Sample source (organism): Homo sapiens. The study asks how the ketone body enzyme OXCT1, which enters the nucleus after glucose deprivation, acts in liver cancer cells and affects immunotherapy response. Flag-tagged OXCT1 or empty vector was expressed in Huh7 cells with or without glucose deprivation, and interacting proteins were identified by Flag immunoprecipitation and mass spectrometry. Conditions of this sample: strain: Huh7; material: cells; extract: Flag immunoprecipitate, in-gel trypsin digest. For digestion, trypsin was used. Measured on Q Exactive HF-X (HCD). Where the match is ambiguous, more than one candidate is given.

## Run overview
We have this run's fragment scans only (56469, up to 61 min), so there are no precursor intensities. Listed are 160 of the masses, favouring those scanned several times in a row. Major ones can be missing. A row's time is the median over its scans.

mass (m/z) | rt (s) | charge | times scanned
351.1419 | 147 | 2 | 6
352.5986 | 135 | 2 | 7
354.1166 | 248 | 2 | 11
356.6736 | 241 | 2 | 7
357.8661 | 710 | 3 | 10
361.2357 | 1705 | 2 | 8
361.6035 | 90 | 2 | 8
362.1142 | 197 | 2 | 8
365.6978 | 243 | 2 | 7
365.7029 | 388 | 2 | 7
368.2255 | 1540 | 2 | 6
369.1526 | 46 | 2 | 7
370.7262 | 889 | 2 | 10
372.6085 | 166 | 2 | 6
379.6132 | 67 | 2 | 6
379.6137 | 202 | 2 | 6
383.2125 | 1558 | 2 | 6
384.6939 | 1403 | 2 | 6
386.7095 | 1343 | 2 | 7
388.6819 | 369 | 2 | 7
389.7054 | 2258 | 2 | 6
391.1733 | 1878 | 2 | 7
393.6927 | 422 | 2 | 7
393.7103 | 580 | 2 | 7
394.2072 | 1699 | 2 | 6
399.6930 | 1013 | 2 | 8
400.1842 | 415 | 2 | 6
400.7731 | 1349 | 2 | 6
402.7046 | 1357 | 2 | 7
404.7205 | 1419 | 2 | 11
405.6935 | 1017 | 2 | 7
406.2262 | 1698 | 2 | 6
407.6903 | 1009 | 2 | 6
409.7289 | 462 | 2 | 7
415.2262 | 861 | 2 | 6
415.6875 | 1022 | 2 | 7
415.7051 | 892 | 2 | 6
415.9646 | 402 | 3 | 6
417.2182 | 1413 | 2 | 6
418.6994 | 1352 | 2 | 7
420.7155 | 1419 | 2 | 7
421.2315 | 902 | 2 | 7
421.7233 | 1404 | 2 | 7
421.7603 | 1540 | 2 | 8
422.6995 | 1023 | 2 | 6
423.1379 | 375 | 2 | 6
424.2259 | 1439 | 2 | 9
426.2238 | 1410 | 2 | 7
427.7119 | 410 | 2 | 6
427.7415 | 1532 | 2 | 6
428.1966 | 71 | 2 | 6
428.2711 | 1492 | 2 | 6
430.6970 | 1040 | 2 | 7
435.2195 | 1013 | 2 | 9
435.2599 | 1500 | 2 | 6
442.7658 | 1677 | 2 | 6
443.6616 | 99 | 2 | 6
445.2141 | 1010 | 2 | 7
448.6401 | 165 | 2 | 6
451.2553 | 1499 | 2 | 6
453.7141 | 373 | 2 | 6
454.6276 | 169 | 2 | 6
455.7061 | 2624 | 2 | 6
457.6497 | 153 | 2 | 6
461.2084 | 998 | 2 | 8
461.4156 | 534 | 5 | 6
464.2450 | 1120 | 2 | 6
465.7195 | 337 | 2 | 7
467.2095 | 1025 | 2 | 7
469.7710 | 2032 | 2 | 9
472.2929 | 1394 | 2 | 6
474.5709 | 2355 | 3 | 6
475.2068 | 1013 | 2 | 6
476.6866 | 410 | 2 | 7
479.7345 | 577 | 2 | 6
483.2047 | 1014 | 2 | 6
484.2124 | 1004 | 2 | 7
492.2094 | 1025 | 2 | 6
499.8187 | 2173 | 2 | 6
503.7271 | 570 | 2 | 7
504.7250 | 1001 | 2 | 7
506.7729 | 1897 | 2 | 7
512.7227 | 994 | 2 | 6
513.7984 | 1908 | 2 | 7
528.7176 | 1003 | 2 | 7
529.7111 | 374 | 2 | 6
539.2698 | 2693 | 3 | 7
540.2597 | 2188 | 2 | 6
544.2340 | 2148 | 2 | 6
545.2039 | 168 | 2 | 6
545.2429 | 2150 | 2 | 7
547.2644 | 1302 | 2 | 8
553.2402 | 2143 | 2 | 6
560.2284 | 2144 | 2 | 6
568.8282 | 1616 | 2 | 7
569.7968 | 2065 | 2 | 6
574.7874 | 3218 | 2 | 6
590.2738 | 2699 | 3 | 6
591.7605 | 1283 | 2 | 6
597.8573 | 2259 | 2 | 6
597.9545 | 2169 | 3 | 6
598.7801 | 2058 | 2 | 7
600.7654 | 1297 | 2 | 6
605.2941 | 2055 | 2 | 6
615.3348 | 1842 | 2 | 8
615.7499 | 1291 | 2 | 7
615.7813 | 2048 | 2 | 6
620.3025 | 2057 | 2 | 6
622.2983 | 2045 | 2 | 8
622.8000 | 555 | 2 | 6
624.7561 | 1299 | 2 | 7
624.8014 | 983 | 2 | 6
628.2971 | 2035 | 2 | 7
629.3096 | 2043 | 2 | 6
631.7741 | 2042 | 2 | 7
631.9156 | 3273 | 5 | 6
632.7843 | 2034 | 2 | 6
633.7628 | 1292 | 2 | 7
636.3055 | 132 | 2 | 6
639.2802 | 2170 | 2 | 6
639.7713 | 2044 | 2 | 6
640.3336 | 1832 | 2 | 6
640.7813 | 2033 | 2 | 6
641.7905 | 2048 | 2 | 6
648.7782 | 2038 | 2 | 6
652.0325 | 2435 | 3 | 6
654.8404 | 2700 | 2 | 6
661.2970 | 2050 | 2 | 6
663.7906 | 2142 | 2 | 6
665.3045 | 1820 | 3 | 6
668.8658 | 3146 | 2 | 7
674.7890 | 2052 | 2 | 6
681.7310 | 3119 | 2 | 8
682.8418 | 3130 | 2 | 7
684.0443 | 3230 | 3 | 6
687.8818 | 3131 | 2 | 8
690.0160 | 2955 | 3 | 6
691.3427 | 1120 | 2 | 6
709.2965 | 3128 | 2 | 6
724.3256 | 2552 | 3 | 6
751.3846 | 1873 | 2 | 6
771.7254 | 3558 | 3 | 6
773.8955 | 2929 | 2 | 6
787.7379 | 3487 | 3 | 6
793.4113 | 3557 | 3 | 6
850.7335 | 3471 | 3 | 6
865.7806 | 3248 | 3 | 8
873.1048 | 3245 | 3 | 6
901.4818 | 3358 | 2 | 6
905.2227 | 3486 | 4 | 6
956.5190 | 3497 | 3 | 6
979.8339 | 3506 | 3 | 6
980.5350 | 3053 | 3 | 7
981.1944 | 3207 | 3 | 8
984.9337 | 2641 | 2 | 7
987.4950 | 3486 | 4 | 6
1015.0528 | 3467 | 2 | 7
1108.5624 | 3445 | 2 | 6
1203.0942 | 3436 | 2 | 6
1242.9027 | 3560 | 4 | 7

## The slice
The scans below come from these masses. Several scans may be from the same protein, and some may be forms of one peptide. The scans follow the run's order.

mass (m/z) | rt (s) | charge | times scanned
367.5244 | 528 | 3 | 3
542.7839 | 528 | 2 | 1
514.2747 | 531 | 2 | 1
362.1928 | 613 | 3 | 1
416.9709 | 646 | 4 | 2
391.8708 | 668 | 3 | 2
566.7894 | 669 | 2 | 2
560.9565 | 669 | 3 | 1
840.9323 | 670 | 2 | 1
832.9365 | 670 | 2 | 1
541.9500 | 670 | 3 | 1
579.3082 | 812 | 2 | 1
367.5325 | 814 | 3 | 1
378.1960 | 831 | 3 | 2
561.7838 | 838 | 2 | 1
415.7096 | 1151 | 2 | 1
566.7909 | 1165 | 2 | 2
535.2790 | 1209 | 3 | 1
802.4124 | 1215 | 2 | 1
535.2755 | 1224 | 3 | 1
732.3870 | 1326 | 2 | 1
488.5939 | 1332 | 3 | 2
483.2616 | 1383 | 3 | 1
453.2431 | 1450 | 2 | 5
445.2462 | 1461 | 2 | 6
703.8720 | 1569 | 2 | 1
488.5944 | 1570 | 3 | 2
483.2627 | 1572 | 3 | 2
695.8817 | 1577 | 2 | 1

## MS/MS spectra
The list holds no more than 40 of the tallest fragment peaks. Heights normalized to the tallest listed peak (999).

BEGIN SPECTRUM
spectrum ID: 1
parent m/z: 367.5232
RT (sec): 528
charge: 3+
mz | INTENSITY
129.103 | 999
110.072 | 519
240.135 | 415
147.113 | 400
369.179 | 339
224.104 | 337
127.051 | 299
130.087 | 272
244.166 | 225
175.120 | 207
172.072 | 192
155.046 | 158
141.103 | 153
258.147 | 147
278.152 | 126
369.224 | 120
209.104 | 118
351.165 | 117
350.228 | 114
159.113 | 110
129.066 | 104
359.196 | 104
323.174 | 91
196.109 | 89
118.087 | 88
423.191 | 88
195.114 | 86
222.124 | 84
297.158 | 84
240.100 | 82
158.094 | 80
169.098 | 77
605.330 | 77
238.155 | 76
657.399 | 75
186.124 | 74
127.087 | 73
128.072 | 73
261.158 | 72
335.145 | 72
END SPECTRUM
What each peak is:
  147.113 y1
  423.191 y3
  172.072 b2
  129.103 y1-H2O
  130.087 y1-NH3
  258.147 y2-H2O
  155.046 b2-NH3
  110.072 Imm-H
Likeliest peptide: GNAHK[+57.0215]IM[+15.9949]EK
Probability: 25%
Close rivals: GNAH[+57.0215]KIM[+15.9949]EK, probability 10%
Source protein: Succinyl-CoA:3-ketoacid coenzyme A transferase 1, mitochondrial (OXCT1, P55809), if the peptide is right

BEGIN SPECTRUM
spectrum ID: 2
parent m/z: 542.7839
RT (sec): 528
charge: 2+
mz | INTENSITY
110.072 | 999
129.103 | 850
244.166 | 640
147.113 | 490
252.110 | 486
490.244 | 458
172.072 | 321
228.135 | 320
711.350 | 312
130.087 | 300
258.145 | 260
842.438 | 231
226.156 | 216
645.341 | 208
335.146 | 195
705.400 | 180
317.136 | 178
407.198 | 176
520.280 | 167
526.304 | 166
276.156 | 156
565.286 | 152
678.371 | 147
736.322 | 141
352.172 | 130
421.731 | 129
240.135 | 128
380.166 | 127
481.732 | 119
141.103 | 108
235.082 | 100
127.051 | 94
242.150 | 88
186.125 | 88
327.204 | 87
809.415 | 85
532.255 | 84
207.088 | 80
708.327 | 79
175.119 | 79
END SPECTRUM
What each peak is:
  147.113 y1
  276.156 y2
  407.198 y3
  520.280 y4
  705.400 y5
  421.731 y6++
  172.072 b2
  380.166 b4
  565.286 b5
  678.371 b6
  809.415 b7
  129.103 y1-H2O
  130.087 y1-NH3
  258.145 y2-H2O
  352.172 a4
  110.072 Imm-H
Likeliest peptide: GNAHK[+57.0215]IMEK
Probability: 90%
Close rivals: none in contention
Source protein: Succinyl-CoA:3-ketoacid coenzyme A transferase 1, mitochondrial (OXCT1, P55809)

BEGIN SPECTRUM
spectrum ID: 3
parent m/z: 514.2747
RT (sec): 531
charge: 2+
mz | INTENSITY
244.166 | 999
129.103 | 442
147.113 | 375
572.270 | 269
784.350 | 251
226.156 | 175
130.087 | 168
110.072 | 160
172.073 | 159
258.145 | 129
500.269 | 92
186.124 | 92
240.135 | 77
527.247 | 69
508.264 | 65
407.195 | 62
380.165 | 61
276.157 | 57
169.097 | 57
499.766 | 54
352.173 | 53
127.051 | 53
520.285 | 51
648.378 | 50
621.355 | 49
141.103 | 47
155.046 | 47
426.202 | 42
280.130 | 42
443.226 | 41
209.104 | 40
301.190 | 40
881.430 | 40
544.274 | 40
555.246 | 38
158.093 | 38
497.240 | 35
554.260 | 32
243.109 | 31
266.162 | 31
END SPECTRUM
Relative to scan 2, the neutral mass is about 57.02 Da lighter. The peaks in common include that scan's b2, b4, y1, y2, y3 and y4. Shifted by that mass: that scan's b5 to 508.264, b6 to 621.355, y5 to 648.378.
What each peak is:
  147.113 y1
  276.157 y2
  407.195 y3
  520.285 y4
  648.378 y5
  172.073 b2
  243.109 b3
  380.165 b4
  508.264 b5
  621.355 b6
  881.430 b8
  129.103 y1-H2O
  130.087 y1-NH3
  258.145 y2-H2O
  155.046 b2-NH3
  352.173 a4
  110.072 Imm-H
Likeliest peptide: GNAHKIMEK
Probability: 99%
Close rivals: none in contention
Source protein: Succinyl-CoA:3-ketoacid coenzyme A transferase 1, mitochondrial (OXCT1, P55809)

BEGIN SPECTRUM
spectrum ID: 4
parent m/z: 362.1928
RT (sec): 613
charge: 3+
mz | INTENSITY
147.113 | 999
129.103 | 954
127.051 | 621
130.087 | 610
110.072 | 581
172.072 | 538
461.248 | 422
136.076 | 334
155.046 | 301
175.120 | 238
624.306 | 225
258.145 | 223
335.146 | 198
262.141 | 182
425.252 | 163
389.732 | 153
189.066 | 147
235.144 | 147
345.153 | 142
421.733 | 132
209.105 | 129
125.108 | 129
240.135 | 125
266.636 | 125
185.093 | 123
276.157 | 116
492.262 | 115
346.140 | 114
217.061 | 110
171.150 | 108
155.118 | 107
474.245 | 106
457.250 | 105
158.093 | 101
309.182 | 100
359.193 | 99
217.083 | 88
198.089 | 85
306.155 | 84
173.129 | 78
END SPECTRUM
What each peak is:
  147.113 y1
  276.157 y2
  421.733 y6++
  457.250 y7++
  172.072 b2
  129.103 y1-H2O
  130.087 y1-NH3
  258.145 y2-H2O
  155.046 b2-NH3
  110.072 Imm-H
Likeliest peptide: GNAHK[+57.0215]IMEK
Probability: 45%
Close rivals: GNAH[+57.0215]KIMEK, probability 20%; GNAHKIM[+57.0215]EK, probability 10%
Source protein: Succinyl-CoA:3-ketoacid coenzyme A transferase 1, mitochondrial (OXCT1, P55809), if the peptide is right

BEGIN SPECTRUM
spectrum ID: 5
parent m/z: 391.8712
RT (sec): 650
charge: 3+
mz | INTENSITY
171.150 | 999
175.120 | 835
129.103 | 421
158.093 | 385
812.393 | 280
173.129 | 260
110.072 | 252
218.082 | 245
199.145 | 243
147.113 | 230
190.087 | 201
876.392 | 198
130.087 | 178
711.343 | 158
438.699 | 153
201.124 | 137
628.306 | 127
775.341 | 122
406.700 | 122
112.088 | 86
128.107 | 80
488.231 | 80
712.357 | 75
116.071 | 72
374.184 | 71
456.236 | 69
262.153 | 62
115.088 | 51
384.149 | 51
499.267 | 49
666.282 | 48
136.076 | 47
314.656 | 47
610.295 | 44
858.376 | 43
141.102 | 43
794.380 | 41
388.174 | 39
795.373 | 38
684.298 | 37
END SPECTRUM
What each peak is: none
Likeliest peptide: no reliable match

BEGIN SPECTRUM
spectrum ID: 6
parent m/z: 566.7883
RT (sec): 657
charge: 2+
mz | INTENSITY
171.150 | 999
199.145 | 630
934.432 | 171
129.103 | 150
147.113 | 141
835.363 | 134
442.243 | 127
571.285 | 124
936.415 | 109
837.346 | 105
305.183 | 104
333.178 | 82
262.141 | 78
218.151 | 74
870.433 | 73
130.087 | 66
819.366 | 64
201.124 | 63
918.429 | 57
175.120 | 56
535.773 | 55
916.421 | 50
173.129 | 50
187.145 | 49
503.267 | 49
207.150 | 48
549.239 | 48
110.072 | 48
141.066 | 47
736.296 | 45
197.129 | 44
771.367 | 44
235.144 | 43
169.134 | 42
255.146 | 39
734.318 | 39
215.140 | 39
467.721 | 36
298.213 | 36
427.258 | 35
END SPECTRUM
What each peak is:
  147.113 y1
  218.151 y2
  305.183 y3
  442.243 y4
  571.285 y5
  734.318 y6
  835.363 y7
  934.432 y8
  467.721 y8++
  199.145 b2
  298.213 b3
  129.103 y1-H2O
  130.087 y1-NH3
  201.124 y2-NH3
  916.421 y8-H2O
  171.150 a2
  110.072 Imm-H
Likeliest peptide: VVVTM[+31.9898]EHSAK
Probability: 90%
Close rivals: none in contention
Source protein: Succinyl-CoA:3-ketoacid coenzyme A transferase 1, mitochondrial (OXCT1, P55809)

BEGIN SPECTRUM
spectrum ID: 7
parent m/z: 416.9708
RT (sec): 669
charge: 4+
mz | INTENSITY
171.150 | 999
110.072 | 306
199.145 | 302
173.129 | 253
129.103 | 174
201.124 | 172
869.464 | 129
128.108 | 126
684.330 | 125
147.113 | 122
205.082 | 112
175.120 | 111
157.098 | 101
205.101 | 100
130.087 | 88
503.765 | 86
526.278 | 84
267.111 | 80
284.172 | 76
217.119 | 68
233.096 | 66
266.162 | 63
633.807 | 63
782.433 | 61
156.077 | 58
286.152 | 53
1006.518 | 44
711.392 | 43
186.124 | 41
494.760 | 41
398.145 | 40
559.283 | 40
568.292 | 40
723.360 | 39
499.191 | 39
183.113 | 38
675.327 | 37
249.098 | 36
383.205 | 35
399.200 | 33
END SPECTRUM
What each peak is:
  147.113 y1
  284.172 y2
  526.278 y5
  711.392 y6
  782.433 y7
  869.464 y8
  1006.518 y9
  503.765 y9++
  568.292 y10++
  633.807 y11++
  684.330 y12++
  199.145 b2
  129.103 y1-H2O
  130.087 y1-NH3
  266.162 y2-H2O
  383.205 y7-NH3++
  494.760 y9-H2O++
  559.283 y10-H2O++
  675.327 y12-H2O++
  171.150 a2
  173.129 VT-CO internal
  183.113 VT-H2O internal
  201.124 VT internal
  205.101 TM-CO internal
  233.096 TM internal
  249.098 EH-H2O internal
  267.111 EH internal
  110.072 Imm-H
Likeliest peptide: VVVTMEHSAK[+57.0215]GNAHK
Probability: 75%
Close rivals: none in contention
Source protein: Succinyl-CoA:3-ketoacid coenzyme A transferase 1, mitochondrial (OXCT1, P55809), if the peptide is right

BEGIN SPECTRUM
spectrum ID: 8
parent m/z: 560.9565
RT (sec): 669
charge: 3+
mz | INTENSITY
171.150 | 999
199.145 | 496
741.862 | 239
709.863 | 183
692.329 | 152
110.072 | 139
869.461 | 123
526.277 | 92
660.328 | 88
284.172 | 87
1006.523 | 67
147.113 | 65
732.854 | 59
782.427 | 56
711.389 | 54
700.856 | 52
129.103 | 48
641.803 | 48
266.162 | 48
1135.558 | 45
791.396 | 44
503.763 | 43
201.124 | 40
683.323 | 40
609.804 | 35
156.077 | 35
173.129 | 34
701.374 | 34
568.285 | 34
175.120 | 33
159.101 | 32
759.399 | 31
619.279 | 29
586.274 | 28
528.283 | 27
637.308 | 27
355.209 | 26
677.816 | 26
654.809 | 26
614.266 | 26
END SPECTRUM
Compared with scan 6, this peptide measures about 548.29 Da heavier. Shared peaks include that scan's b2 and y1. Shifted by that mass, divided by the ion's charge: scan 6's y8++ to 741.862 (y13++ here).
What each peak is:
  147.113 y1
  284.172 y2
  355.209 y3
  526.277 y5
  711.389 y6
  782.427 y7
  869.461 y8
  1006.523 y9
  503.763 y9++
  1135.558 y10
  568.285 y10++
  641.803 y11++
  692.329 y12++
  741.862 y13++
  791.396 y14++
  199.145 b2
  129.103 y1-H2O
  266.162 y2-H2O
  609.804 y11-CH4SO++
  660.328 y12-CH4SO++
  683.323 y12-H2O++
  709.863 y13-CH4SO++
  732.854 y13-H2O++
  759.399 y14-CH4SO++
  528.283 b5-H2O
  171.150 a2
  173.129 VT-CO internal
  201.124 VT internal
  110.072 Imm-H
Likeliest peptide: VVVTM[+15.9949]EHSAK[+57.0215]GNAHK
Probability: 75%
Close rivals: none in contention
Source protein: Succinyl-CoA:3-ketoacid coenzyme A transferase 1, mitochondrial (OXCT1, P55809), if the peptide is right

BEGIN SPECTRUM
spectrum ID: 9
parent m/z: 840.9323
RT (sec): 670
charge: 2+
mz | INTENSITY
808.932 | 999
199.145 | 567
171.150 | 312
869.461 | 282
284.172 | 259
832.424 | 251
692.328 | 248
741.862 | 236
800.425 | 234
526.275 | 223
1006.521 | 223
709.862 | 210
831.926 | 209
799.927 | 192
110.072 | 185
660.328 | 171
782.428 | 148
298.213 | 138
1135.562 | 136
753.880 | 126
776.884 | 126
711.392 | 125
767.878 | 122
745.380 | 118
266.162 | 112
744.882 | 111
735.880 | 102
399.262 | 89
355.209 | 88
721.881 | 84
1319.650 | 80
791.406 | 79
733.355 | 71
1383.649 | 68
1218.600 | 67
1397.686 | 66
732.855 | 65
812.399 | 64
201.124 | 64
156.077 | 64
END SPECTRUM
Compared with scan 6, the neutral mass is about 548.29 Da heavier. Shared peaks include scan 6's b2 and b3. Moved by the same mass, divided by the ion's charge: scan 6's y7 to 1383.649 (y12 here), y8++ to 741.862 (y13++ here).
What each peak is:
  284.172 y2
  355.209 y3
  526.275 y5
  711.392 y6
  782.428 y7
  869.461 y8
  1006.521 y9
  1135.562 y10
  1383.649 y12
  692.328 y12++
  741.862 y13++
  199.145 b2
  298.213 b3
  399.262 b4
  812.399 b7
  1397.686 b13
  767.878 b14++
  266.162 y2-H2O
  1218.600 y11-CH4SO
  1319.650 y12-CH4SO
  660.328 y12-CH4SO++
  709.862 y13-CH4SO++
  732.855 y13-H2O++
  733.355 y13-NH3++
  171.150 a2
  808.932 parent-CH4SO++
  831.926 parent-H2O++
  832.424 parent-NH3++
  201.124 VT internal
  110.072 Imm-H
Likeliest peptide: VVVTM[+15.9949]EHSAK[+57.0215]GNAHK
Probability: 75%
Close rivals: none in contention
Source protein: Succinyl-CoA:3-ketoacid coenzyme A transferase 1, mitochondrial (OXCT1, P55809), if the peptide is right

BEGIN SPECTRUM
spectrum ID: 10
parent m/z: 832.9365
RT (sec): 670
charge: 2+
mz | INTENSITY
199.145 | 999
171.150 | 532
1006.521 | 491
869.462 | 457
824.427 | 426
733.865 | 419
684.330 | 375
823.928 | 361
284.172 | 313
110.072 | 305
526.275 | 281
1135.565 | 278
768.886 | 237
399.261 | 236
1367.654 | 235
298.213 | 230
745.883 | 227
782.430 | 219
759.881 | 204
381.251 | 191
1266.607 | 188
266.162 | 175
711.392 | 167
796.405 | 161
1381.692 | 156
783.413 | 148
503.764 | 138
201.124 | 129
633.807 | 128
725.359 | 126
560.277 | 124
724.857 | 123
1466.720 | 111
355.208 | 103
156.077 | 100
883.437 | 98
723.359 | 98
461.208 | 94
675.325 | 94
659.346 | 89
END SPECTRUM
Relative to scan 6, this peptide measures about 532.30 Da heavier. Shared peaks include that scan's b2 and b3. Moved by the same mass, divided by the ion's charge: scan 6's y6 to 1266.607 (y11 here), y7 to 1367.654 (y12 here), y8 to 1466.720 (y13 here), y8++ to 733.865 (y13++ here).
What each peak is:
  284.172 y2
  355.208 y3
  526.275 y5
  711.392 y6
  782.430 y7
  869.462 y8
  1006.521 y9
  503.764 y9++
  1135.565 y10
  1266.607 y11
  633.807 y11++
  1367.654 y12
  684.330 y12++
  1466.720 y13
  733.865 y13++
  199.145 b2
  298.213 b3
  399.261 b4
  659.346 b6
  796.405 b7
  883.437 b8
  1381.692 b13
  759.881 b14++
  266.162 y2-H2O
  675.325 y12-H2O++
  724.857 y13-H2O++
  381.251 b4-H2O
  171.150 a2
  823.928 parent-H2O++
  824.427 parent-NH3++
  201.124 VT internal
  461.208 VTME internal
  110.072 Imm-H
  725.359 y13-H2O++ isotope
Likeliest peptide: VVVTMEHSAK[+57.0215]GNAHK
Probability: 75%
Close rivals: none in contention
Source protein: Succinyl-CoA:3-ketoacid coenzyme A transferase 1, mitochondrial (OXCT1, P55809), if the peptide is right

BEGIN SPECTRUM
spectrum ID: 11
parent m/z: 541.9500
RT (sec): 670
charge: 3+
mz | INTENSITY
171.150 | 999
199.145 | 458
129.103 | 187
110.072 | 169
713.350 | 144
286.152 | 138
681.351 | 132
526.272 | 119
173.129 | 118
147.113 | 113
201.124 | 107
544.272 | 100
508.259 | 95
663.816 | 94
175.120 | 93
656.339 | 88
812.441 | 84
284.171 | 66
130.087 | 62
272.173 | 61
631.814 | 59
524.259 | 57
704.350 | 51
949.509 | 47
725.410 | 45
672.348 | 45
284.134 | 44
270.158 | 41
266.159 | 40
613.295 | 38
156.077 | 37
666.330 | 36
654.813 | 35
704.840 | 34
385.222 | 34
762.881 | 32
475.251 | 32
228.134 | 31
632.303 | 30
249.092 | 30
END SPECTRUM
Against scan 6, this peptide measures about 491.27 Da heavier. Shared peaks include scan 6's b2 and y1. Shifted by that mass, divided by the ion's charge: that scan's y8++ to 713.350 (y13++ here).
What each peak is:
  147.113 y1
  284.171 y2
  526.272 y5
  725.410 y7
  812.441 y8
  949.509 y9
  475.251 y9++
  613.295 y11++
  663.816 y12++
  713.350 y13++
  762.881 y14++
  199.145 b2
  129.103 y1-H2O
  130.087 y1-NH3
  631.814 y12-CH4SO++
  654.813 y12-H2O++
  681.351 y13-CH4SO++
  704.350 y13-H2O++
  704.840 y13-NH3++
  171.150 a2
  173.129 VT-CO internal
  201.124 VT internal
  249.092 TM[+15.9949] internal
  110.072 Imm-H
Likeliest peptide: VVVTM[+15.9949]EHSAKGNAHK
Probability: 99%
Close rivals: none in contention
Source protein: Succinyl-CoA:3-ketoacid coenzyme A transferase 1, mitochondrial (OXCT1, P55809)

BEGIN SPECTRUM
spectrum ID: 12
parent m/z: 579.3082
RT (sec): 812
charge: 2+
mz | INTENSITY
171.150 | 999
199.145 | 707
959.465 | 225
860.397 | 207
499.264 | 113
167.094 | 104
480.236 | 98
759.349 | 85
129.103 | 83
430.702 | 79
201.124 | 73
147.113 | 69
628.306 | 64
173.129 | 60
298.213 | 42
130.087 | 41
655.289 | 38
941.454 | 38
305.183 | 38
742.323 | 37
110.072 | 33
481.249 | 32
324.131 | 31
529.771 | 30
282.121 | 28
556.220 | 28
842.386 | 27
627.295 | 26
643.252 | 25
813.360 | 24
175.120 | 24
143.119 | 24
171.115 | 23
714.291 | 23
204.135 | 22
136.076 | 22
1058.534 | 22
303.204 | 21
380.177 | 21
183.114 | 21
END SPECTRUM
Compared with scan 6, this peptide measures about 25.04 Da heavier. Recurring here: scan 6's b2, b3, y1 and y3. Shifted by that mass, divided by the ion's charge: scan 6's y6 to 759.349, y7 to 860.397, y8 to 959.465, y8++ to 480.236.
What each peak is:
  147.113 y1
  305.183 y3
  499.264 y4
  628.306 y5
  759.349 y6
  380.177 y6++
  860.397 y7
  430.702 y7++
  959.465 y8
  480.236 y8++
  1058.534 y9
  529.771 y9++
  199.145 b2
  298.213 b3
  129.103 y1-H2O
  130.087 y1-NH3
  201.124 y2-NH3
  481.249 y4-H2O
  742.323 y6-NH3
  842.386 y7-H2O
  941.454 y8-H2O
  171.150 a2
  282.121 H[+57.0215]S internal
  324.131 EH[+57.0215] internal
  556.220 TMEH[+57.0215] internal
  110.072 Imm-H
Likeliest peptide: VVVTMEH[+57.0215]SAK
Probability: 75%
Close rivals: none in contention
Source protein: Succinyl-CoA:3-ketoacid coenzyme A transferase 1, mitochondrial (OXCT1, P55809), if the peptide is right

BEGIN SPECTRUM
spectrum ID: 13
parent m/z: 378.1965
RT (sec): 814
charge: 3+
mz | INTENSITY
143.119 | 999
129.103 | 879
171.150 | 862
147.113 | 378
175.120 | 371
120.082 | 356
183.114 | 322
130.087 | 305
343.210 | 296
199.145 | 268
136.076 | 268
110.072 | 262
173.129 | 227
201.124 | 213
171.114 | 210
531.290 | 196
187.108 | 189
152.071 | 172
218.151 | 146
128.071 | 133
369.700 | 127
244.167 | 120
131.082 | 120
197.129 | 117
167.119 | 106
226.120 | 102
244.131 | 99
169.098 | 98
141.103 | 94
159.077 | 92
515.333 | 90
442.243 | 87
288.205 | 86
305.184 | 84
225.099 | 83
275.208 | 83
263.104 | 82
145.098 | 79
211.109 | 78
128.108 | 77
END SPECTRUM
What each peak is: none
Likeliest peptide: no reliable match

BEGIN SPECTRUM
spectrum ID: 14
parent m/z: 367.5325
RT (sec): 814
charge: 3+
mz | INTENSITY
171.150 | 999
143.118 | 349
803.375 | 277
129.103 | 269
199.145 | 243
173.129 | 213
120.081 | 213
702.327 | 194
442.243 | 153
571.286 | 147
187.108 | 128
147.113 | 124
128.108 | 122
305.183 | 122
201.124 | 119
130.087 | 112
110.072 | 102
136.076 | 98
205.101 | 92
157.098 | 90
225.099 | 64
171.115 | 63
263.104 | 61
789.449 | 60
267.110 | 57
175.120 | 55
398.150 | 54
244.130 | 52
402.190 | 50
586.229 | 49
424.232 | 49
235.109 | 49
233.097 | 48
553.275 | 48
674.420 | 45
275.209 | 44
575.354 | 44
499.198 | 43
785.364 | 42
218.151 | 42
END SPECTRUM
Compared with scan 6, this peptide measures about 31.99 Da lighter. Recurring here: scan 6's b2, y1, y2, y3, y4 and y5. Shifted by that mass: that scan's y6 to 702.327, y7 to 803.375.
What each peak is:
  147.113 y1
  218.151 y2
  305.183 y3
  442.243 y4
  571.286 y5
  702.327 y6
  803.375 y7
  402.190 y7++
  199.145 b2
  129.103 y1-H2O
  130.087 y1-NH3
  201.124 y2-NH3
  424.232 y4-H2O
  553.275 y5-H2O
  785.364 y7-H2O
  171.150 a2
  205.101 TM-CO internal
  225.099 HS internal
  233.097 TM internal
  267.110 EH internal
  398.150 MEH internal
  499.198 TMEH internal
  110.072 Imm-H
Likeliest peptide: VVVTMEHSAK
Probability: 99%
Close rivals: none in contention
Source protein: Succinyl-CoA:3-ketoacid coenzyme A transferase 1, mitochondrial (OXCT1, P55809)

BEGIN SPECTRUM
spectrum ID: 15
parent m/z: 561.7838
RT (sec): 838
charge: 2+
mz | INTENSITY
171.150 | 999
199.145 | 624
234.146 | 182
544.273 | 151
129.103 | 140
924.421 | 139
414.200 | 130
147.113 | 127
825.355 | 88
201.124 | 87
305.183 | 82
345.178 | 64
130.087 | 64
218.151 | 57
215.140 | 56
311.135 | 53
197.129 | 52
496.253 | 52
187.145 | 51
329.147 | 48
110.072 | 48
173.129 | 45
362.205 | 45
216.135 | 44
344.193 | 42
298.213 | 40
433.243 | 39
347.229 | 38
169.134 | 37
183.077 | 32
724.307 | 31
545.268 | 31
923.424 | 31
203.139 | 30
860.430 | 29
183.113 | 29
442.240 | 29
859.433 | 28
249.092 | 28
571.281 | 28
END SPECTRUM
Relative to scan 14, the neutral mass is about 21.98 Da heavier. Shared peaks include scan 14's b2, y1, y2, y3 and y4. Moved by the same mass: that scan's y6 to 724.307, y7 to 825.355.
What each peak is:
  147.113 y1
  218.151 y2
  305.183 y3
  442.240 y4
  724.307 y6
  825.355 y7
  924.421 y8
  199.145 b2
  298.213 b3
  129.103 y1-H2O
  130.087 y1-NH3
  201.124 y2-NH3
  171.150 a2
  110.072 Imm-H
Likeliest peptide: VVVTMEHSAK + a sodium ion in place of a proton (+21.982 Da) (site open)
Probability: 90%
Close rivals: none in contention
Source protein: Succinyl-CoA:3-ketoacid coenzyme A transferase 1, mitochondrial (OXCT1, P55809)

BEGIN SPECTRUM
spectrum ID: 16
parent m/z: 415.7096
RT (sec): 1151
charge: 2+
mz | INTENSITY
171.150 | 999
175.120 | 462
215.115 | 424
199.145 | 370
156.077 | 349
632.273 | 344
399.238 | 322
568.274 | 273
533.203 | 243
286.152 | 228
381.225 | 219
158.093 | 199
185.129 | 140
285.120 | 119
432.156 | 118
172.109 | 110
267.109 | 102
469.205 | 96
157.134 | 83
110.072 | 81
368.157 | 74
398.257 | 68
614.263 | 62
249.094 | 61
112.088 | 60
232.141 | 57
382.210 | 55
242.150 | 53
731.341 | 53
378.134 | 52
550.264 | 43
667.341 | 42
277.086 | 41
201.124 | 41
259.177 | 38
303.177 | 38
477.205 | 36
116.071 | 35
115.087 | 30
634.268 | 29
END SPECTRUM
Compared with scan 14, the neutral mass is about 270.17 Da lighter. The peaks in common include that scan's b2. Shifted by that mass: scan 14's y6 to 432.156 (y3 here), y7 to 533.203 (y4 here).
What each peak is:
  156.077 y1
  285.120 y2
  432.156 y3
  533.203 y4
  632.273 y5
  731.341 y6
  199.145 b2
  267.109 y2-H2O
  368.157 y3-CH4SO
  469.205 y4-CH4SO
  568.274 y5-CH4SO
  614.263 y5-H2O
  667.341 y6-CH4SO
  171.150 a2
  201.124 VT internal
  277.086 M[+15.9949]E internal
  378.134 TM[+15.9949]E internal
  477.205 VTM[+15.9949]E internal
  110.072 Imm-H
Likeliest peptide: VVVTM[+15.9949]EH
Probability: 99%
Close rivals: none in contention
Source protein: Succinyl-CoA:3-ketoacid coenzyme A transferase 1, mitochondrial (OXCT1, P55809)

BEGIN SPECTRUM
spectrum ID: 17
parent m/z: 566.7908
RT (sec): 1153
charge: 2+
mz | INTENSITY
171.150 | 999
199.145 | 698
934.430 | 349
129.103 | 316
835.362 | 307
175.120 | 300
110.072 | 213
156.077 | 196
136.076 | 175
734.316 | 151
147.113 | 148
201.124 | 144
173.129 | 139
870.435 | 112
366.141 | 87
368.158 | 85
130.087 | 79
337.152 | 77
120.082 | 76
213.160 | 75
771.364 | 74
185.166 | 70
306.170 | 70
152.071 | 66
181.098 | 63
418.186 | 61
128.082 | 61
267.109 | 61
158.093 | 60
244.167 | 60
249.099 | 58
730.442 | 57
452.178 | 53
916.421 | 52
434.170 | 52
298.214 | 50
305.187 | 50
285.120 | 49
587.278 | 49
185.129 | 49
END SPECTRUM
Compared with scan 14, this peptide measures about 31.99 Da heavier. Shared peaks include scan 14's b2, y1 and y3. Shifted by that mass, divided by the ion's charge: that scan's y6 to 734.316, y7 to 835.362, y7++ to 418.186.
What each peak is:
  147.113 y1
  305.187 y3
  587.278 y5
  734.316 y6
  835.362 y7
  418.186 y7++
  934.430 y8
  199.145 b2
  298.214 b3
  129.103 y1-H2O
  130.087 y1-NH3
  201.124 y2-NH3
  771.364 y7-CH4SO
  870.435 y8-CH4SO
  916.421 y8-H2O
  171.150 a2
  110.072 Imm-H
Likeliest peptide: VVVTM[+15.9949]EH[+15.9949]SAK
Probability: 75%
Close rivals: none in contention
Source protein: Succinyl-CoA:3-ketoacid coenzyme A transferase 1, mitochondrial (OXCT1, P55809), if the peptide is right

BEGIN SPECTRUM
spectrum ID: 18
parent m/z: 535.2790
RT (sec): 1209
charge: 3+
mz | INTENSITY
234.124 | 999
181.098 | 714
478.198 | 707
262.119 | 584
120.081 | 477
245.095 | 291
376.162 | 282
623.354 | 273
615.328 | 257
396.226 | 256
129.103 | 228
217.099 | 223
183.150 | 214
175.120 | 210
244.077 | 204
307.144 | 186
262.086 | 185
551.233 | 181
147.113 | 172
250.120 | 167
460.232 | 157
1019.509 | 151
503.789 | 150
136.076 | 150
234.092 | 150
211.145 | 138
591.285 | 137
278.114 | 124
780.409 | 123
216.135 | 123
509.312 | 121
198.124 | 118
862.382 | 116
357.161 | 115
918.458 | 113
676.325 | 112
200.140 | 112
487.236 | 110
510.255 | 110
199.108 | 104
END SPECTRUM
What each peak is:
  175.120 y1
  676.325 y5
  918.458 y7
  1019.509 y8
  510.255 y8++
  615.328 y10++
  262.086 b2
  244.077 b2-H2O
  357.161 b3-H2O
  234.092 a2
Likeliest peptide: C[+57.0215]TLPLTGK[+57.0215]QC[+57.0215]VNR
Probability: 75%
Close rivals: none in contention
Source protein: Succinyl-CoA:3-ketoacid coenzyme A transferase 1, mitochondrial (OXCT1, P55809), if the peptide is right

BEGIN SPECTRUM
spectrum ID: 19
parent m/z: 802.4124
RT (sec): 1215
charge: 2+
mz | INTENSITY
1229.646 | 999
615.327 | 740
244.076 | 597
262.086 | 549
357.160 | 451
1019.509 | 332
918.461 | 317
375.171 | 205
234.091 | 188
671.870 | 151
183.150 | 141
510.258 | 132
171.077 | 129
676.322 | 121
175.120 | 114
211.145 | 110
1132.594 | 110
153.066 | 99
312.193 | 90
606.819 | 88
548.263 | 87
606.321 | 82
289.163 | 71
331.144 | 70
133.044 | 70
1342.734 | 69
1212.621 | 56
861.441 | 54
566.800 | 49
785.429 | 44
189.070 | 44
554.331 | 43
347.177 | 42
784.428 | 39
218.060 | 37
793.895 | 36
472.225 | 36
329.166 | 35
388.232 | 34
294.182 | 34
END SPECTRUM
What each peak is:
  175.120 y1
  289.163 y2
  388.232 y3
  548.263 y4
  676.322 y5
  861.441 y6
  918.461 y7
  1019.509 y8
  510.258 y8++
  1132.594 y9
  566.800 y9++
  1229.646 y10
  615.327 y10++
  1342.734 y11
  671.870 y11++
  262.086 b2
  375.171 b3
  472.225 b4
  1212.621 y10-NH3
  606.321 y10-H2O++
  606.819 y10-NH3++
  244.076 b2-H2O
  357.160 b3-H2O
  133.044 a1
  234.091 a2
  347.177 a3
  793.895 parent-NH3++
  183.150 LP-CO internal
  211.145 LP internal
  294.182 TLP-H2O internal
  312.193 TLP internal
  554.331 PLTGK[+57.0215] internal
Likeliest peptide: C[+57.0215]TLPLTGK[+57.0215]QC[+57.0215]VNR
Probability: 90%
Close rivals: none in contention
Source protein: Succinyl-CoA:3-ketoacid coenzyme A transferase 1, mitochondrial (OXCT1, P55809)

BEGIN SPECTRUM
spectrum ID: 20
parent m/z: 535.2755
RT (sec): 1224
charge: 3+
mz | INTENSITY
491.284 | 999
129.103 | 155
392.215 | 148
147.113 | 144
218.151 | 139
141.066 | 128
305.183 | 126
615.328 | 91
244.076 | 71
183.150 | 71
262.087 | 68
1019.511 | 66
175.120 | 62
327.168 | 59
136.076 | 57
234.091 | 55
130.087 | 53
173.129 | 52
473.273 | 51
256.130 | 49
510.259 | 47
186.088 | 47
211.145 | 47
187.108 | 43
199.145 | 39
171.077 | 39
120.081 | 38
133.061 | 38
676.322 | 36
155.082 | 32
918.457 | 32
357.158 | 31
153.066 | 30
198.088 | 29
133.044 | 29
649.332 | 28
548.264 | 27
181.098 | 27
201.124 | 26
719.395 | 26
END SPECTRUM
The same neutral mass as scan 19, at another charge and at about the same time. Shared peaks include that scan's b2, y1, y4, y5, y7, y8, y8++ and y10++.
What each peak is:
  175.120 y1
  548.264 y4
  676.322 y5
  918.457 y7
  1019.511 y8
  510.259 y8++
  615.328 y10++
  262.087 b2
  244.076 b2-H2O
  357.158 b3-H2O
  649.332 b11-H2O++
  133.044 a1
  234.091 a2
Likeliest peptide: C[+57.0215]TLPLTGK[+57.0215]QC[+57.0215]VNR
Probability: 75%
Close rivals: none in contention
Source protein: Succinyl-CoA:3-ketoacid coenzyme A transferase 1, mitochondrial (OXCT1, P55809), if the peptide is right

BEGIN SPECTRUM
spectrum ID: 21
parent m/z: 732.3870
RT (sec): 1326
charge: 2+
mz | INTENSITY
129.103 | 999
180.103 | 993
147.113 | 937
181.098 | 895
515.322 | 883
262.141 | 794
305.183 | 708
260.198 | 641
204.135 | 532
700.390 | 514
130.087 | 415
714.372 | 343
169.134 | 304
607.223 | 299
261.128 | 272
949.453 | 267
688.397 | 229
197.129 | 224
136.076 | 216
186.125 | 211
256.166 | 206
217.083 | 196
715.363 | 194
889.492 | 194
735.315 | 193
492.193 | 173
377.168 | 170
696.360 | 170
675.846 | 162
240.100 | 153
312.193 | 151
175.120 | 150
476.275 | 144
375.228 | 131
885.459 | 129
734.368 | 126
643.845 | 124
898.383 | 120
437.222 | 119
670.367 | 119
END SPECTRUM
What each peak is:
  147.113 y1
  204.135 y2
  305.183 y3
  515.322 y5
  889.492 y8
  675.846 y11++
  261.128 b2
  735.315 b5
  949.453 b7
  129.103 y1-H2O
  130.087 y1-NH3
  186.125 y2-H2O
  643.845 y11-CH4SO++
  197.129 b2-CH4SO
  885.459 b7-CH4SO
  700.390 parent-CH4SO++
  312.193 TLP internal
Likeliest peptide: IM[+15.9949]EK[+57.0215]C[+57.0215]TLPLTGK
Probability: 60%
Close rivals: IM[+15.9949]E[+57.0215]KC[+57.0215]TLPLTGK, probability 15%
Source protein: Succinyl-CoA:3-ketoacid coenzyme A transferase 1, mitochondrial (OXCT1, P55809), if the peptide is right

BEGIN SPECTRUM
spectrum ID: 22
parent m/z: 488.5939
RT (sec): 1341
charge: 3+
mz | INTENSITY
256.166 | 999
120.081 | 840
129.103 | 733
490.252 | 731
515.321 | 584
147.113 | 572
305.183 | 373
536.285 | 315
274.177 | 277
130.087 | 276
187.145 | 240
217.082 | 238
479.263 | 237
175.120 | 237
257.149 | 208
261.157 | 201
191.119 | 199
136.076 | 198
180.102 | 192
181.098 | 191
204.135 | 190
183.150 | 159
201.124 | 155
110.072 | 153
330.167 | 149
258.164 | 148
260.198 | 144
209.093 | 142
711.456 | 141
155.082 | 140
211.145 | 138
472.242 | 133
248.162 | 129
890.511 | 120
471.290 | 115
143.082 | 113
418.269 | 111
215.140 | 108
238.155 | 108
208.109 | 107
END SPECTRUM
What each peak is:
  147.113 y1
  204.135 y2
  305.183 y3
  418.269 y4
  515.321 y5
  258.164 y5++
  129.103 y1-H2O
  130.087 y1-NH3
  201.124 y4-NH3++
Likeliest peptide: [+57.0215]-IM[+15.9949]EKC[+57.0215]TLPLTGK
Probability: 25%
Close rivals: IM[+15.9949]EK[+57.0215]C[+57.0215]TLPLTGK, probability 10%
Source protein: Succinyl-CoA:3-ketoacid coenzyme A transferase 1, mitochondrial (OXCT1, P55809), if the peptide is right

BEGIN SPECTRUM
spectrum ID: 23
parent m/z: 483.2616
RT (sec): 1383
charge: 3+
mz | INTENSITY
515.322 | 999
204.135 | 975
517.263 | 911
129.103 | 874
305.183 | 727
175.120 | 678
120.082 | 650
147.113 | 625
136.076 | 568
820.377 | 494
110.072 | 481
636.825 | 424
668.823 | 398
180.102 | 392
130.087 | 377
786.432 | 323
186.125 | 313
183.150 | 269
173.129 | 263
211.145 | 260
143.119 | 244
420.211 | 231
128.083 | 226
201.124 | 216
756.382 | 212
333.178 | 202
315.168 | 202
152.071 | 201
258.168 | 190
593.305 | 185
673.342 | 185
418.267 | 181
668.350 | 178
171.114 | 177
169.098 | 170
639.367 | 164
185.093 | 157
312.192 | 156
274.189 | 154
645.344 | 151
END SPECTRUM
What each peak is:
  147.113 y1
  204.135 y2
  305.183 y3
  418.267 y4
  515.322 y5
  258.168 y5++
  171.114 b1
  820.377 b6
  129.103 y1-H2O
  130.087 y1-NH3
  186.125 y2-H2O
  201.124 y4-NH3++
  143.119 a1
  312.192 TLP internal
Likeliest peptide: [+57.0215]-IMEKC[+57.0215]TLPLTGK
Probability: 70%
Close rivals: IMEK[+57.0215]C[+57.0215]TLPLTGK, probability 15%
Source protein: Succinyl-CoA:3-ketoacid coenzyme A transferase 1, mitochondrial (OXCT1, P55809), if the peptide is right

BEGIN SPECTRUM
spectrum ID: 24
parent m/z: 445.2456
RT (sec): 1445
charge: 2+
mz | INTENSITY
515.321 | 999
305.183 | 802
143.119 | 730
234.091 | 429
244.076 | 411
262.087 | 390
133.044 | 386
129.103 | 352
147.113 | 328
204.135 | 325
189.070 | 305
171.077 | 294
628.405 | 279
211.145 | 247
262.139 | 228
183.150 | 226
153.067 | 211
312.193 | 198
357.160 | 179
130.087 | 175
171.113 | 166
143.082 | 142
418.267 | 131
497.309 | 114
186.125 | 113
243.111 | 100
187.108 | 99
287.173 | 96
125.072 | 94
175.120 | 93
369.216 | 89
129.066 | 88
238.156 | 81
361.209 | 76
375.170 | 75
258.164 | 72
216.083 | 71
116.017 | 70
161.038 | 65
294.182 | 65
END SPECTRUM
Relative to scan 19, this peptide measures about 714.33 Da lighter. Shared peaks include that scan's b2 and b3. Shifted by that mass, divided by the ion's charge: scan 19's y8 to 305.183 (y3 here), y9 to 418.267 (y4 here), y10 to 515.321 (y5 here), y10++ to 258.164 (y5++ here), y11 to 628.405 (y6 here).
What each peak is:
  147.113 y1
  204.135 y2
  305.183 y3
  418.267 y4
  515.321 y5
  258.164 y5++
  628.405 y6
  262.087 b2
  375.170 b3
  129.103 y1-H2O
  130.087 y1-NH3
  186.125 y2-H2O
  187.108 y2-NH3
  287.173 y3-H2O
  497.309 y5-H2O
  244.076 b2-H2O
  357.160 b3-H2O
  133.044 a1
  234.091 a2
  183.150 LP-CO internal
  211.145 LP internal
  294.182 TLP-H2O internal
  312.193 TLP internal
  369.216 PLTG internal
Likeliest peptide: C[+57.0215]TLPLTGK
Probability: 99%
Close rivals: none in contention
Source protein: Succinyl-CoA:3-ketoacid coenzyme A transferase 1, mitochondrial (OXCT1, P55809)

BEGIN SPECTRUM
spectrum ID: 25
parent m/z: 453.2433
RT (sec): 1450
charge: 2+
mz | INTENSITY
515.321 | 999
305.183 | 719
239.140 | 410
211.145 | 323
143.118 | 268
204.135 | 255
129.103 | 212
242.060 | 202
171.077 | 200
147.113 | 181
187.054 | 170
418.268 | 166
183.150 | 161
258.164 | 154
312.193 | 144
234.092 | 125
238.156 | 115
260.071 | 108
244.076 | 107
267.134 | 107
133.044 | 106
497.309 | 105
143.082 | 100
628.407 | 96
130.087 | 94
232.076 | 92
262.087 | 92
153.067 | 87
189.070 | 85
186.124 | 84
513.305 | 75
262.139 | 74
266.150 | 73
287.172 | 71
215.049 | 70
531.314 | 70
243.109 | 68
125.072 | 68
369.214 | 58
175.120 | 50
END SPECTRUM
What each peak is: none
Likeliest peptide: no confident match

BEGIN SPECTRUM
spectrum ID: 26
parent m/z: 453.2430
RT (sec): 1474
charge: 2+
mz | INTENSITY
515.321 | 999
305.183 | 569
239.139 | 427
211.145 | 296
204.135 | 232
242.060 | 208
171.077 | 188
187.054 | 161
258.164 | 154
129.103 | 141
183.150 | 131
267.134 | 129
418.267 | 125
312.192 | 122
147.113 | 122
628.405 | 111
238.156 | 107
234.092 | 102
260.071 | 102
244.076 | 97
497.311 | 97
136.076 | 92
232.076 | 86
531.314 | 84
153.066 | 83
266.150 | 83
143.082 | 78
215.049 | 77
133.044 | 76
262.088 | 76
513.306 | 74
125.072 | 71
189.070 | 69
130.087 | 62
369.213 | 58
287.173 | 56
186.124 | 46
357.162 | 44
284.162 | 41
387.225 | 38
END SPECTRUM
What each peak is:
  147.113 y1
  204.135 y2
  305.183 y3
  418.267 y4
  531.314 y5
  262.088 b2
  129.103 y1-H2O
  130.087 y1-NH3
  186.124 y2-H2O
  287.173 y3-H2O
  513.306 y5-H2O
  244.076 b2-H2O
  357.162 b3-H2O
  133.044 a1
  234.092 a2
Likeliest peptide: C[+57.0215]TLP[+15.9949]LTGK
Probability: 35%
Close rivals: none in contention
Source protein: Succinyl-CoA:3-ketoacid coenzyme A transferase 1, mitochondrial (OXCT1, P55809), if the peptide is right

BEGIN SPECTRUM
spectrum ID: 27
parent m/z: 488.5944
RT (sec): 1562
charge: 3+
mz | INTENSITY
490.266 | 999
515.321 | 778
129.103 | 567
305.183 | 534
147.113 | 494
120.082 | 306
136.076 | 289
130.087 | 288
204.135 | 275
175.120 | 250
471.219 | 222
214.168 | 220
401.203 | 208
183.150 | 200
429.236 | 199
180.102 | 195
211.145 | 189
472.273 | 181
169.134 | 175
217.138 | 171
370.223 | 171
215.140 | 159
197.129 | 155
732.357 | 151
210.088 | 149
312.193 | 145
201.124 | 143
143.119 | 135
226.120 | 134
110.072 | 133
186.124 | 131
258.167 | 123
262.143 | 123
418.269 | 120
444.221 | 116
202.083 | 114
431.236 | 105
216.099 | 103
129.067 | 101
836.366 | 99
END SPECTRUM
What each peak is:
  147.113 y1
  204.135 y2
  305.183 y3
  418.269 y4
  515.321 y5
  258.167 y5++
  836.366 b6
  129.103 y1-H2O
  130.087 y1-NH3
  186.124 y2-H2O
  201.124 y4-NH3++
  143.119 a1
  312.193 TLP internal
Likeliest peptide: [+57.0215]-IM[+15.9949]EKC[+57.0215]TLPLTGK
Probability: 45%
Close rivals: IM[+15.9949]EK[+57.0215]C[+57.0215]TLPLTGK, probability 20%; IM[+15.9949]E[+57.0215]KC[+57.0215]TLPLTGK, probability 5%
Source protein: Succinyl-CoA:3-ketoacid coenzyme A transferase 1, mitochondrial (OXCT1, P55809), if the peptide is right

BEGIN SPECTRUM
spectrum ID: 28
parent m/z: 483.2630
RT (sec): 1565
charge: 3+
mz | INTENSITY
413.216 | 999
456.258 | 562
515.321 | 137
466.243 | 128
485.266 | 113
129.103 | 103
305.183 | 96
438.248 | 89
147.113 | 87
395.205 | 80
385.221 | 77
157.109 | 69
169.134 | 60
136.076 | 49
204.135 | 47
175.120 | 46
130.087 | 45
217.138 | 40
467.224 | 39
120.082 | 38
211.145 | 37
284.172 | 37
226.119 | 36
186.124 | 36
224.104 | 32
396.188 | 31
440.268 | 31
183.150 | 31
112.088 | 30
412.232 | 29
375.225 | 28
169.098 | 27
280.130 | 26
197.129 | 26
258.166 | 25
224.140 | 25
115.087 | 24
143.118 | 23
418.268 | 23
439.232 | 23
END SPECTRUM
What each peak is:
  147.113 y1
  204.135 y2
  305.183 y3
  418.268 y4
  515.321 y5
  258.166 y5++
  129.103 y1-H2O
  130.087 y1-NH3
  186.124 y2-H2O
  143.118 a1
Likeliest peptide: [+57.0215]-IMEKC[+57.0215]TLPLTGK
Probability: 20%
Close rivals: IMEK[+57.0215]C[+57.0215]TLPLTGK, probability 10%
Source protein: Succinyl-CoA:3-ketoacid coenzyme A transferase 1, mitochondrial (OXCT1, P55809), if the peptide is right

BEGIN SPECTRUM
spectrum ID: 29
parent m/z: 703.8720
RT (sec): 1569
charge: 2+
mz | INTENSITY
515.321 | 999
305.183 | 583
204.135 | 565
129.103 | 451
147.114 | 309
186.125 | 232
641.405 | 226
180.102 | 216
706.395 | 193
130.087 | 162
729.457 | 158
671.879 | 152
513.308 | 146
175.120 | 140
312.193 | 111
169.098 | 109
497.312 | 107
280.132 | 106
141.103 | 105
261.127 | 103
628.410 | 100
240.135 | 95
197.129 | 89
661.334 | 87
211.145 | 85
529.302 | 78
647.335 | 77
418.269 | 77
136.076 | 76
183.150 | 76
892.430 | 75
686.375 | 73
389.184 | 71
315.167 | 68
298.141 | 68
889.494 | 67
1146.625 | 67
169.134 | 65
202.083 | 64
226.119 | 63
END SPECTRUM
Against scan 24, the neutral mass is about 517.25 Da heavier. The peaks in common include that scan's y1, y2, y3, y4, y5 and y6. Shifted by that mass: that scan's b3 to 892.430 (b7 here).
What each peak is:
  147.114 y1
  204.135 y2
  305.183 y3
  418.269 y4
  515.321 y5
  628.410 y6
  729.457 y7
  889.494 y8
  1146.625 y10
  647.335 y11++
  261.127 b2
  892.430 b7
  129.103 y1-H2O
  130.087 y1-NH3
  186.125 y2-H2O
  497.312 y5-H2O
  197.129 b2-CH4SO
  671.879 parent-CH4SO++
  183.150 LP-CO internal
  211.145 LP internal
  312.193 TLP internal
Likeliest peptide: IM[+15.9949]EKC[+57.0215]TLPLTGK
Probability: 90%
Close rivals: none in contention
Source protein: Succinyl-CoA:3-ketoacid coenzyme A transferase 1, mitochondrial (OXCT1, P55809)

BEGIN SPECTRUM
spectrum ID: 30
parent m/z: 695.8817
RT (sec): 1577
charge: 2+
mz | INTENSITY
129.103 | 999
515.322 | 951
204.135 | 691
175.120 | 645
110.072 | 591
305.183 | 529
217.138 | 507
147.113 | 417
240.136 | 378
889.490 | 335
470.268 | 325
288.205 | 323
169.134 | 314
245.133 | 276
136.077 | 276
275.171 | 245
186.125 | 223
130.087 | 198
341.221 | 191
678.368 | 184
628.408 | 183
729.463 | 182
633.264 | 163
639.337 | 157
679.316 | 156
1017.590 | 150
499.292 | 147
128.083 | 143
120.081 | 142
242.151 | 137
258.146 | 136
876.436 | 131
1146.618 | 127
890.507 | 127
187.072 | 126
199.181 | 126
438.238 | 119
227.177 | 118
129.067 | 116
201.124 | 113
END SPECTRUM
Relative to scan 29, this peptide measures about 15.98 Da lighter. Recurring here: scan 29's y1, y2, y3, y5, y6, y8 and y10. Shifted by that mass, divided by the ion's charge: that scan's b7 to 876.436, y11++ to 639.337.
What each peak is:
  147.113 y1
  204.135 y2
  305.183 y3
  515.322 y5
  628.408 y6
  889.490 y8
  1017.590 y9
  1146.618 y10
  639.337 y11++
  245.133 b2
  876.436 b7
  129.103 y1-H2O
  130.087 y1-NH3
  186.125 y2-H2O
  217.138 a2
  240.136 EK-H2O internal
  258.146 EK internal
Likeliest peptide: IMEKC[+57.0215]TLPLTGK
Probability: 99%
Close rivals: none in contention
Source protein: Succinyl-CoA:3-ketoacid coenzyme A transferase 1, mitochondrial (OXCT1, P55809)

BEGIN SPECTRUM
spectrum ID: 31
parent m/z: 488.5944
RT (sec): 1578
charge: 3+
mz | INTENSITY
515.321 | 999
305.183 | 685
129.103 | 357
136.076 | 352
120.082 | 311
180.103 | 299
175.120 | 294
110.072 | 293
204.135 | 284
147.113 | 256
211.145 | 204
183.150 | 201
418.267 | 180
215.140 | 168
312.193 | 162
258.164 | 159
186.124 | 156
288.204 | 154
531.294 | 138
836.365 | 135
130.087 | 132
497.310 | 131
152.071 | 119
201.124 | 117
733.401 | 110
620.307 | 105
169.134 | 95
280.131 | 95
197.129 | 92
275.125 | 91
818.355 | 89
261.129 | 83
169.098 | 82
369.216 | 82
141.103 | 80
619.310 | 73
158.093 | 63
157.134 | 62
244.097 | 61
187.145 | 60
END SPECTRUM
Compared with scan 29, this peptide measures about 57.03 Da heavier. Recurring here: scan 29's b2, y1, y2, y3, y4 and y5.
What each peak is:
  147.113 y1
  204.135 y2
  305.183 y3
  418.267 y4
  515.321 y5
  258.164 y5++
  261.129 b2
  836.365 b6
  129.103 y1-H2O
  130.087 y1-NH3
  186.124 y2-H2O
  201.124 y4-NH3++
  497.310 y5-H2O
  197.129 b2-CH4SO
  818.355 b6-H2O
  183.150 LP-CO internal
  187.145 TL-CO internal
  211.145 LP internal
  215.140 TL internal
  312.193 TLP internal
  369.216 PLTG internal
Likeliest peptide: IM[+15.9949]EK[+57.0215]C[+57.0215]TLPLTGK
Probability: 55%
Close rivals: IM[+15.9949]E[+57.0215]KC[+57.0215]TLPLTGK, probability 15%
Source protein: Succinyl-CoA:3-ketoacid coenzyme A transferase 1, mitochondrial (OXCT1, P55809), if the peptide is right

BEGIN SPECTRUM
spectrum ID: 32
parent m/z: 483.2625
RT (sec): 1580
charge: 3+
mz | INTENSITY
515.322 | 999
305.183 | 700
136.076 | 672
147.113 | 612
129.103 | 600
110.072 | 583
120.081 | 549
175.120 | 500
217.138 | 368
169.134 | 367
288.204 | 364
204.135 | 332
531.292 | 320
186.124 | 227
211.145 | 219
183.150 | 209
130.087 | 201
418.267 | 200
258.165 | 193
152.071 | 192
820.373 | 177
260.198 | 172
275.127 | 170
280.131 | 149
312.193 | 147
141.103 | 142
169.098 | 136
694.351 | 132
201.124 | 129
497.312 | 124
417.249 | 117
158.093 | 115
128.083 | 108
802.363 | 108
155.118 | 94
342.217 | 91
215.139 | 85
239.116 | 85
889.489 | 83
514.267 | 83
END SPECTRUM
What each peak is:
  147.113 y1
  204.135 y2
  305.183 y3
  418.267 y4
  515.322 y5
  258.165 y5++
  889.489 y8
  820.373 b6
  129.103 y1-H2O
  130.087 y1-NH3
  186.124 y2-H2O
  201.124 y4-NH3++
  497.312 y5-H2O
  802.363 b6-H2O
  312.193 TLP internal
Likeliest peptide: [+57.0215]-IMEKC[+57.0215]TLPLTGK
Probability: 30%
Close rivals: IMEK[+57.0215]C[+57.0215]TLPLTGK, probability 30%; IME[+57.0215]KC[+57.0215]TLPLTGK, probability 10%
Source protein: Succinyl-CoA:3-ketoacid coenzyme A transferase 1, mitochondrial (OXCT1, P55809), if the peptide is right

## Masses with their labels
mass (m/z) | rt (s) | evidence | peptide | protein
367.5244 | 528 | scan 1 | GNAHK[+57.0215]IM[+15.9949]EK (only a guess) | OXCT1, if the peptide is right
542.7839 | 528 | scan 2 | GNAHK[+57.0215]IMEK | OXCT1
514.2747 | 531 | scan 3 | GNAHKIMEK | OXCT1
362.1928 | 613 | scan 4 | GNAHK[+57.0215]IMEK (only a guess) | OXCT1, if the peptide is right
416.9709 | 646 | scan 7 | VVVTMEHSAK[+57.0215]GNAHK (uncertain) | OXCT1, if the peptide is right
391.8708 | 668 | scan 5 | unknown | -
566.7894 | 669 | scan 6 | VVVTM[+31.9898]EHSAK | OXCT1
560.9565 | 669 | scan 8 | VVVTM[+15.9949]EHSAK[+57.0215]GNAHK (uncertain) | OXCT1, if the peptide is right
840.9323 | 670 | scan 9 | VVVTM[+15.9949]EHSAK[+57.0215]GNAHK (uncertain) | OXCT1, if the peptide is right
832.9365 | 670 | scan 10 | VVVTMEHSAK[+57.0215]GNAHK (uncertain) | OXCT1, if the peptide is right
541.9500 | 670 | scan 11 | VVVTM[+15.9949]EHSAKGNAHK | OXCT1
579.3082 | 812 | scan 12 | VVVTMEH[+57.0215]SAK (uncertain) | OXCT1, if the peptide is right
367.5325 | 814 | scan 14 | VVVTMEHSAK | OXCT1
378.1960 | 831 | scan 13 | unknown | -
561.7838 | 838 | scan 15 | VVVTMEHSAK with a sodium ion in place of a proton (+21.982 Da); the site is not settled | OXCT1
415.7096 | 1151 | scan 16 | VVVTM[+15.9949]EH | OXCT1
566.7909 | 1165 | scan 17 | VVVTM[+15.9949]EH[+15.9949]SAK (uncertain) | OXCT1, if the peptide is right
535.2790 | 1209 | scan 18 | C[+57.0215]TLPLTGK[+57.0215]QC[+57.0215]VNR (uncertain) | OXCT1, if the peptide is right
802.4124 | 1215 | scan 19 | C[+57.0215]TLPLTGK[+57.0215]QC[+57.0215]VNR | OXCT1
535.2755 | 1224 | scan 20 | C[+57.0215]TLPLTGK[+57.0215]QC[+57.0215]VNR (uncertain) | OXCT1, if the peptide is right
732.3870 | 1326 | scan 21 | IM[+15.9949]EK[+57.0215]C[+57.0215]TLPLTGK (uncertain) | OXCT1, if the peptide is right
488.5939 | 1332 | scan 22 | [+57.0215]-IM[+15.9949]EKC[+57.0215]TLPLTGK (only a guess) | OXCT1, if the peptide is right
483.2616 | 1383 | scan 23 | [+57.0215]-IMEKC[+57.0215]TLPLTGK (uncertain) | OXCT1, if the peptide is right
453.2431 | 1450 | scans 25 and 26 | C[+57.0215]TLP[+15.9949]LTGK (only a guess) | OXCT1, if the peptide is right
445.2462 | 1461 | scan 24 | C[+57.0215]TLPLTGK | OXCT1
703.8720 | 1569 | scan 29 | IM[+15.9949]EKC[+57.0215]TLPLTGK | OXCT1
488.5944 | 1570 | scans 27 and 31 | IM[+15.9949]EK[+57.0215]C[+57.0215]TLPLTGK (uncertain) | OXCT1, if the peptide is right
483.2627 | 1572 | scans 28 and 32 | [+57.0215]-IMEKC[+57.0215]TLPLTGK (only a guess) | OXCT1, if the peptide is right
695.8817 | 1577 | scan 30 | IMEKC[+57.0215]TLPLTGK | OXCT1

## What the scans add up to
- Scans 2, 3, 6, 11, 14, 15, 16, 19, 24, 29 and 30: 7 peptides of Succinyl-CoA:3-ketoacid coenzyme A transferase 1, mitochondrial (OXCT1, P55809). These scans cover residues 437-468 of its 520 residues. Scans 1, 4, 7, 8, 9, 10, 12, 17, 18, 20, 21, 22, 23, 26, 27, 28, 31 and 32 may belong here too.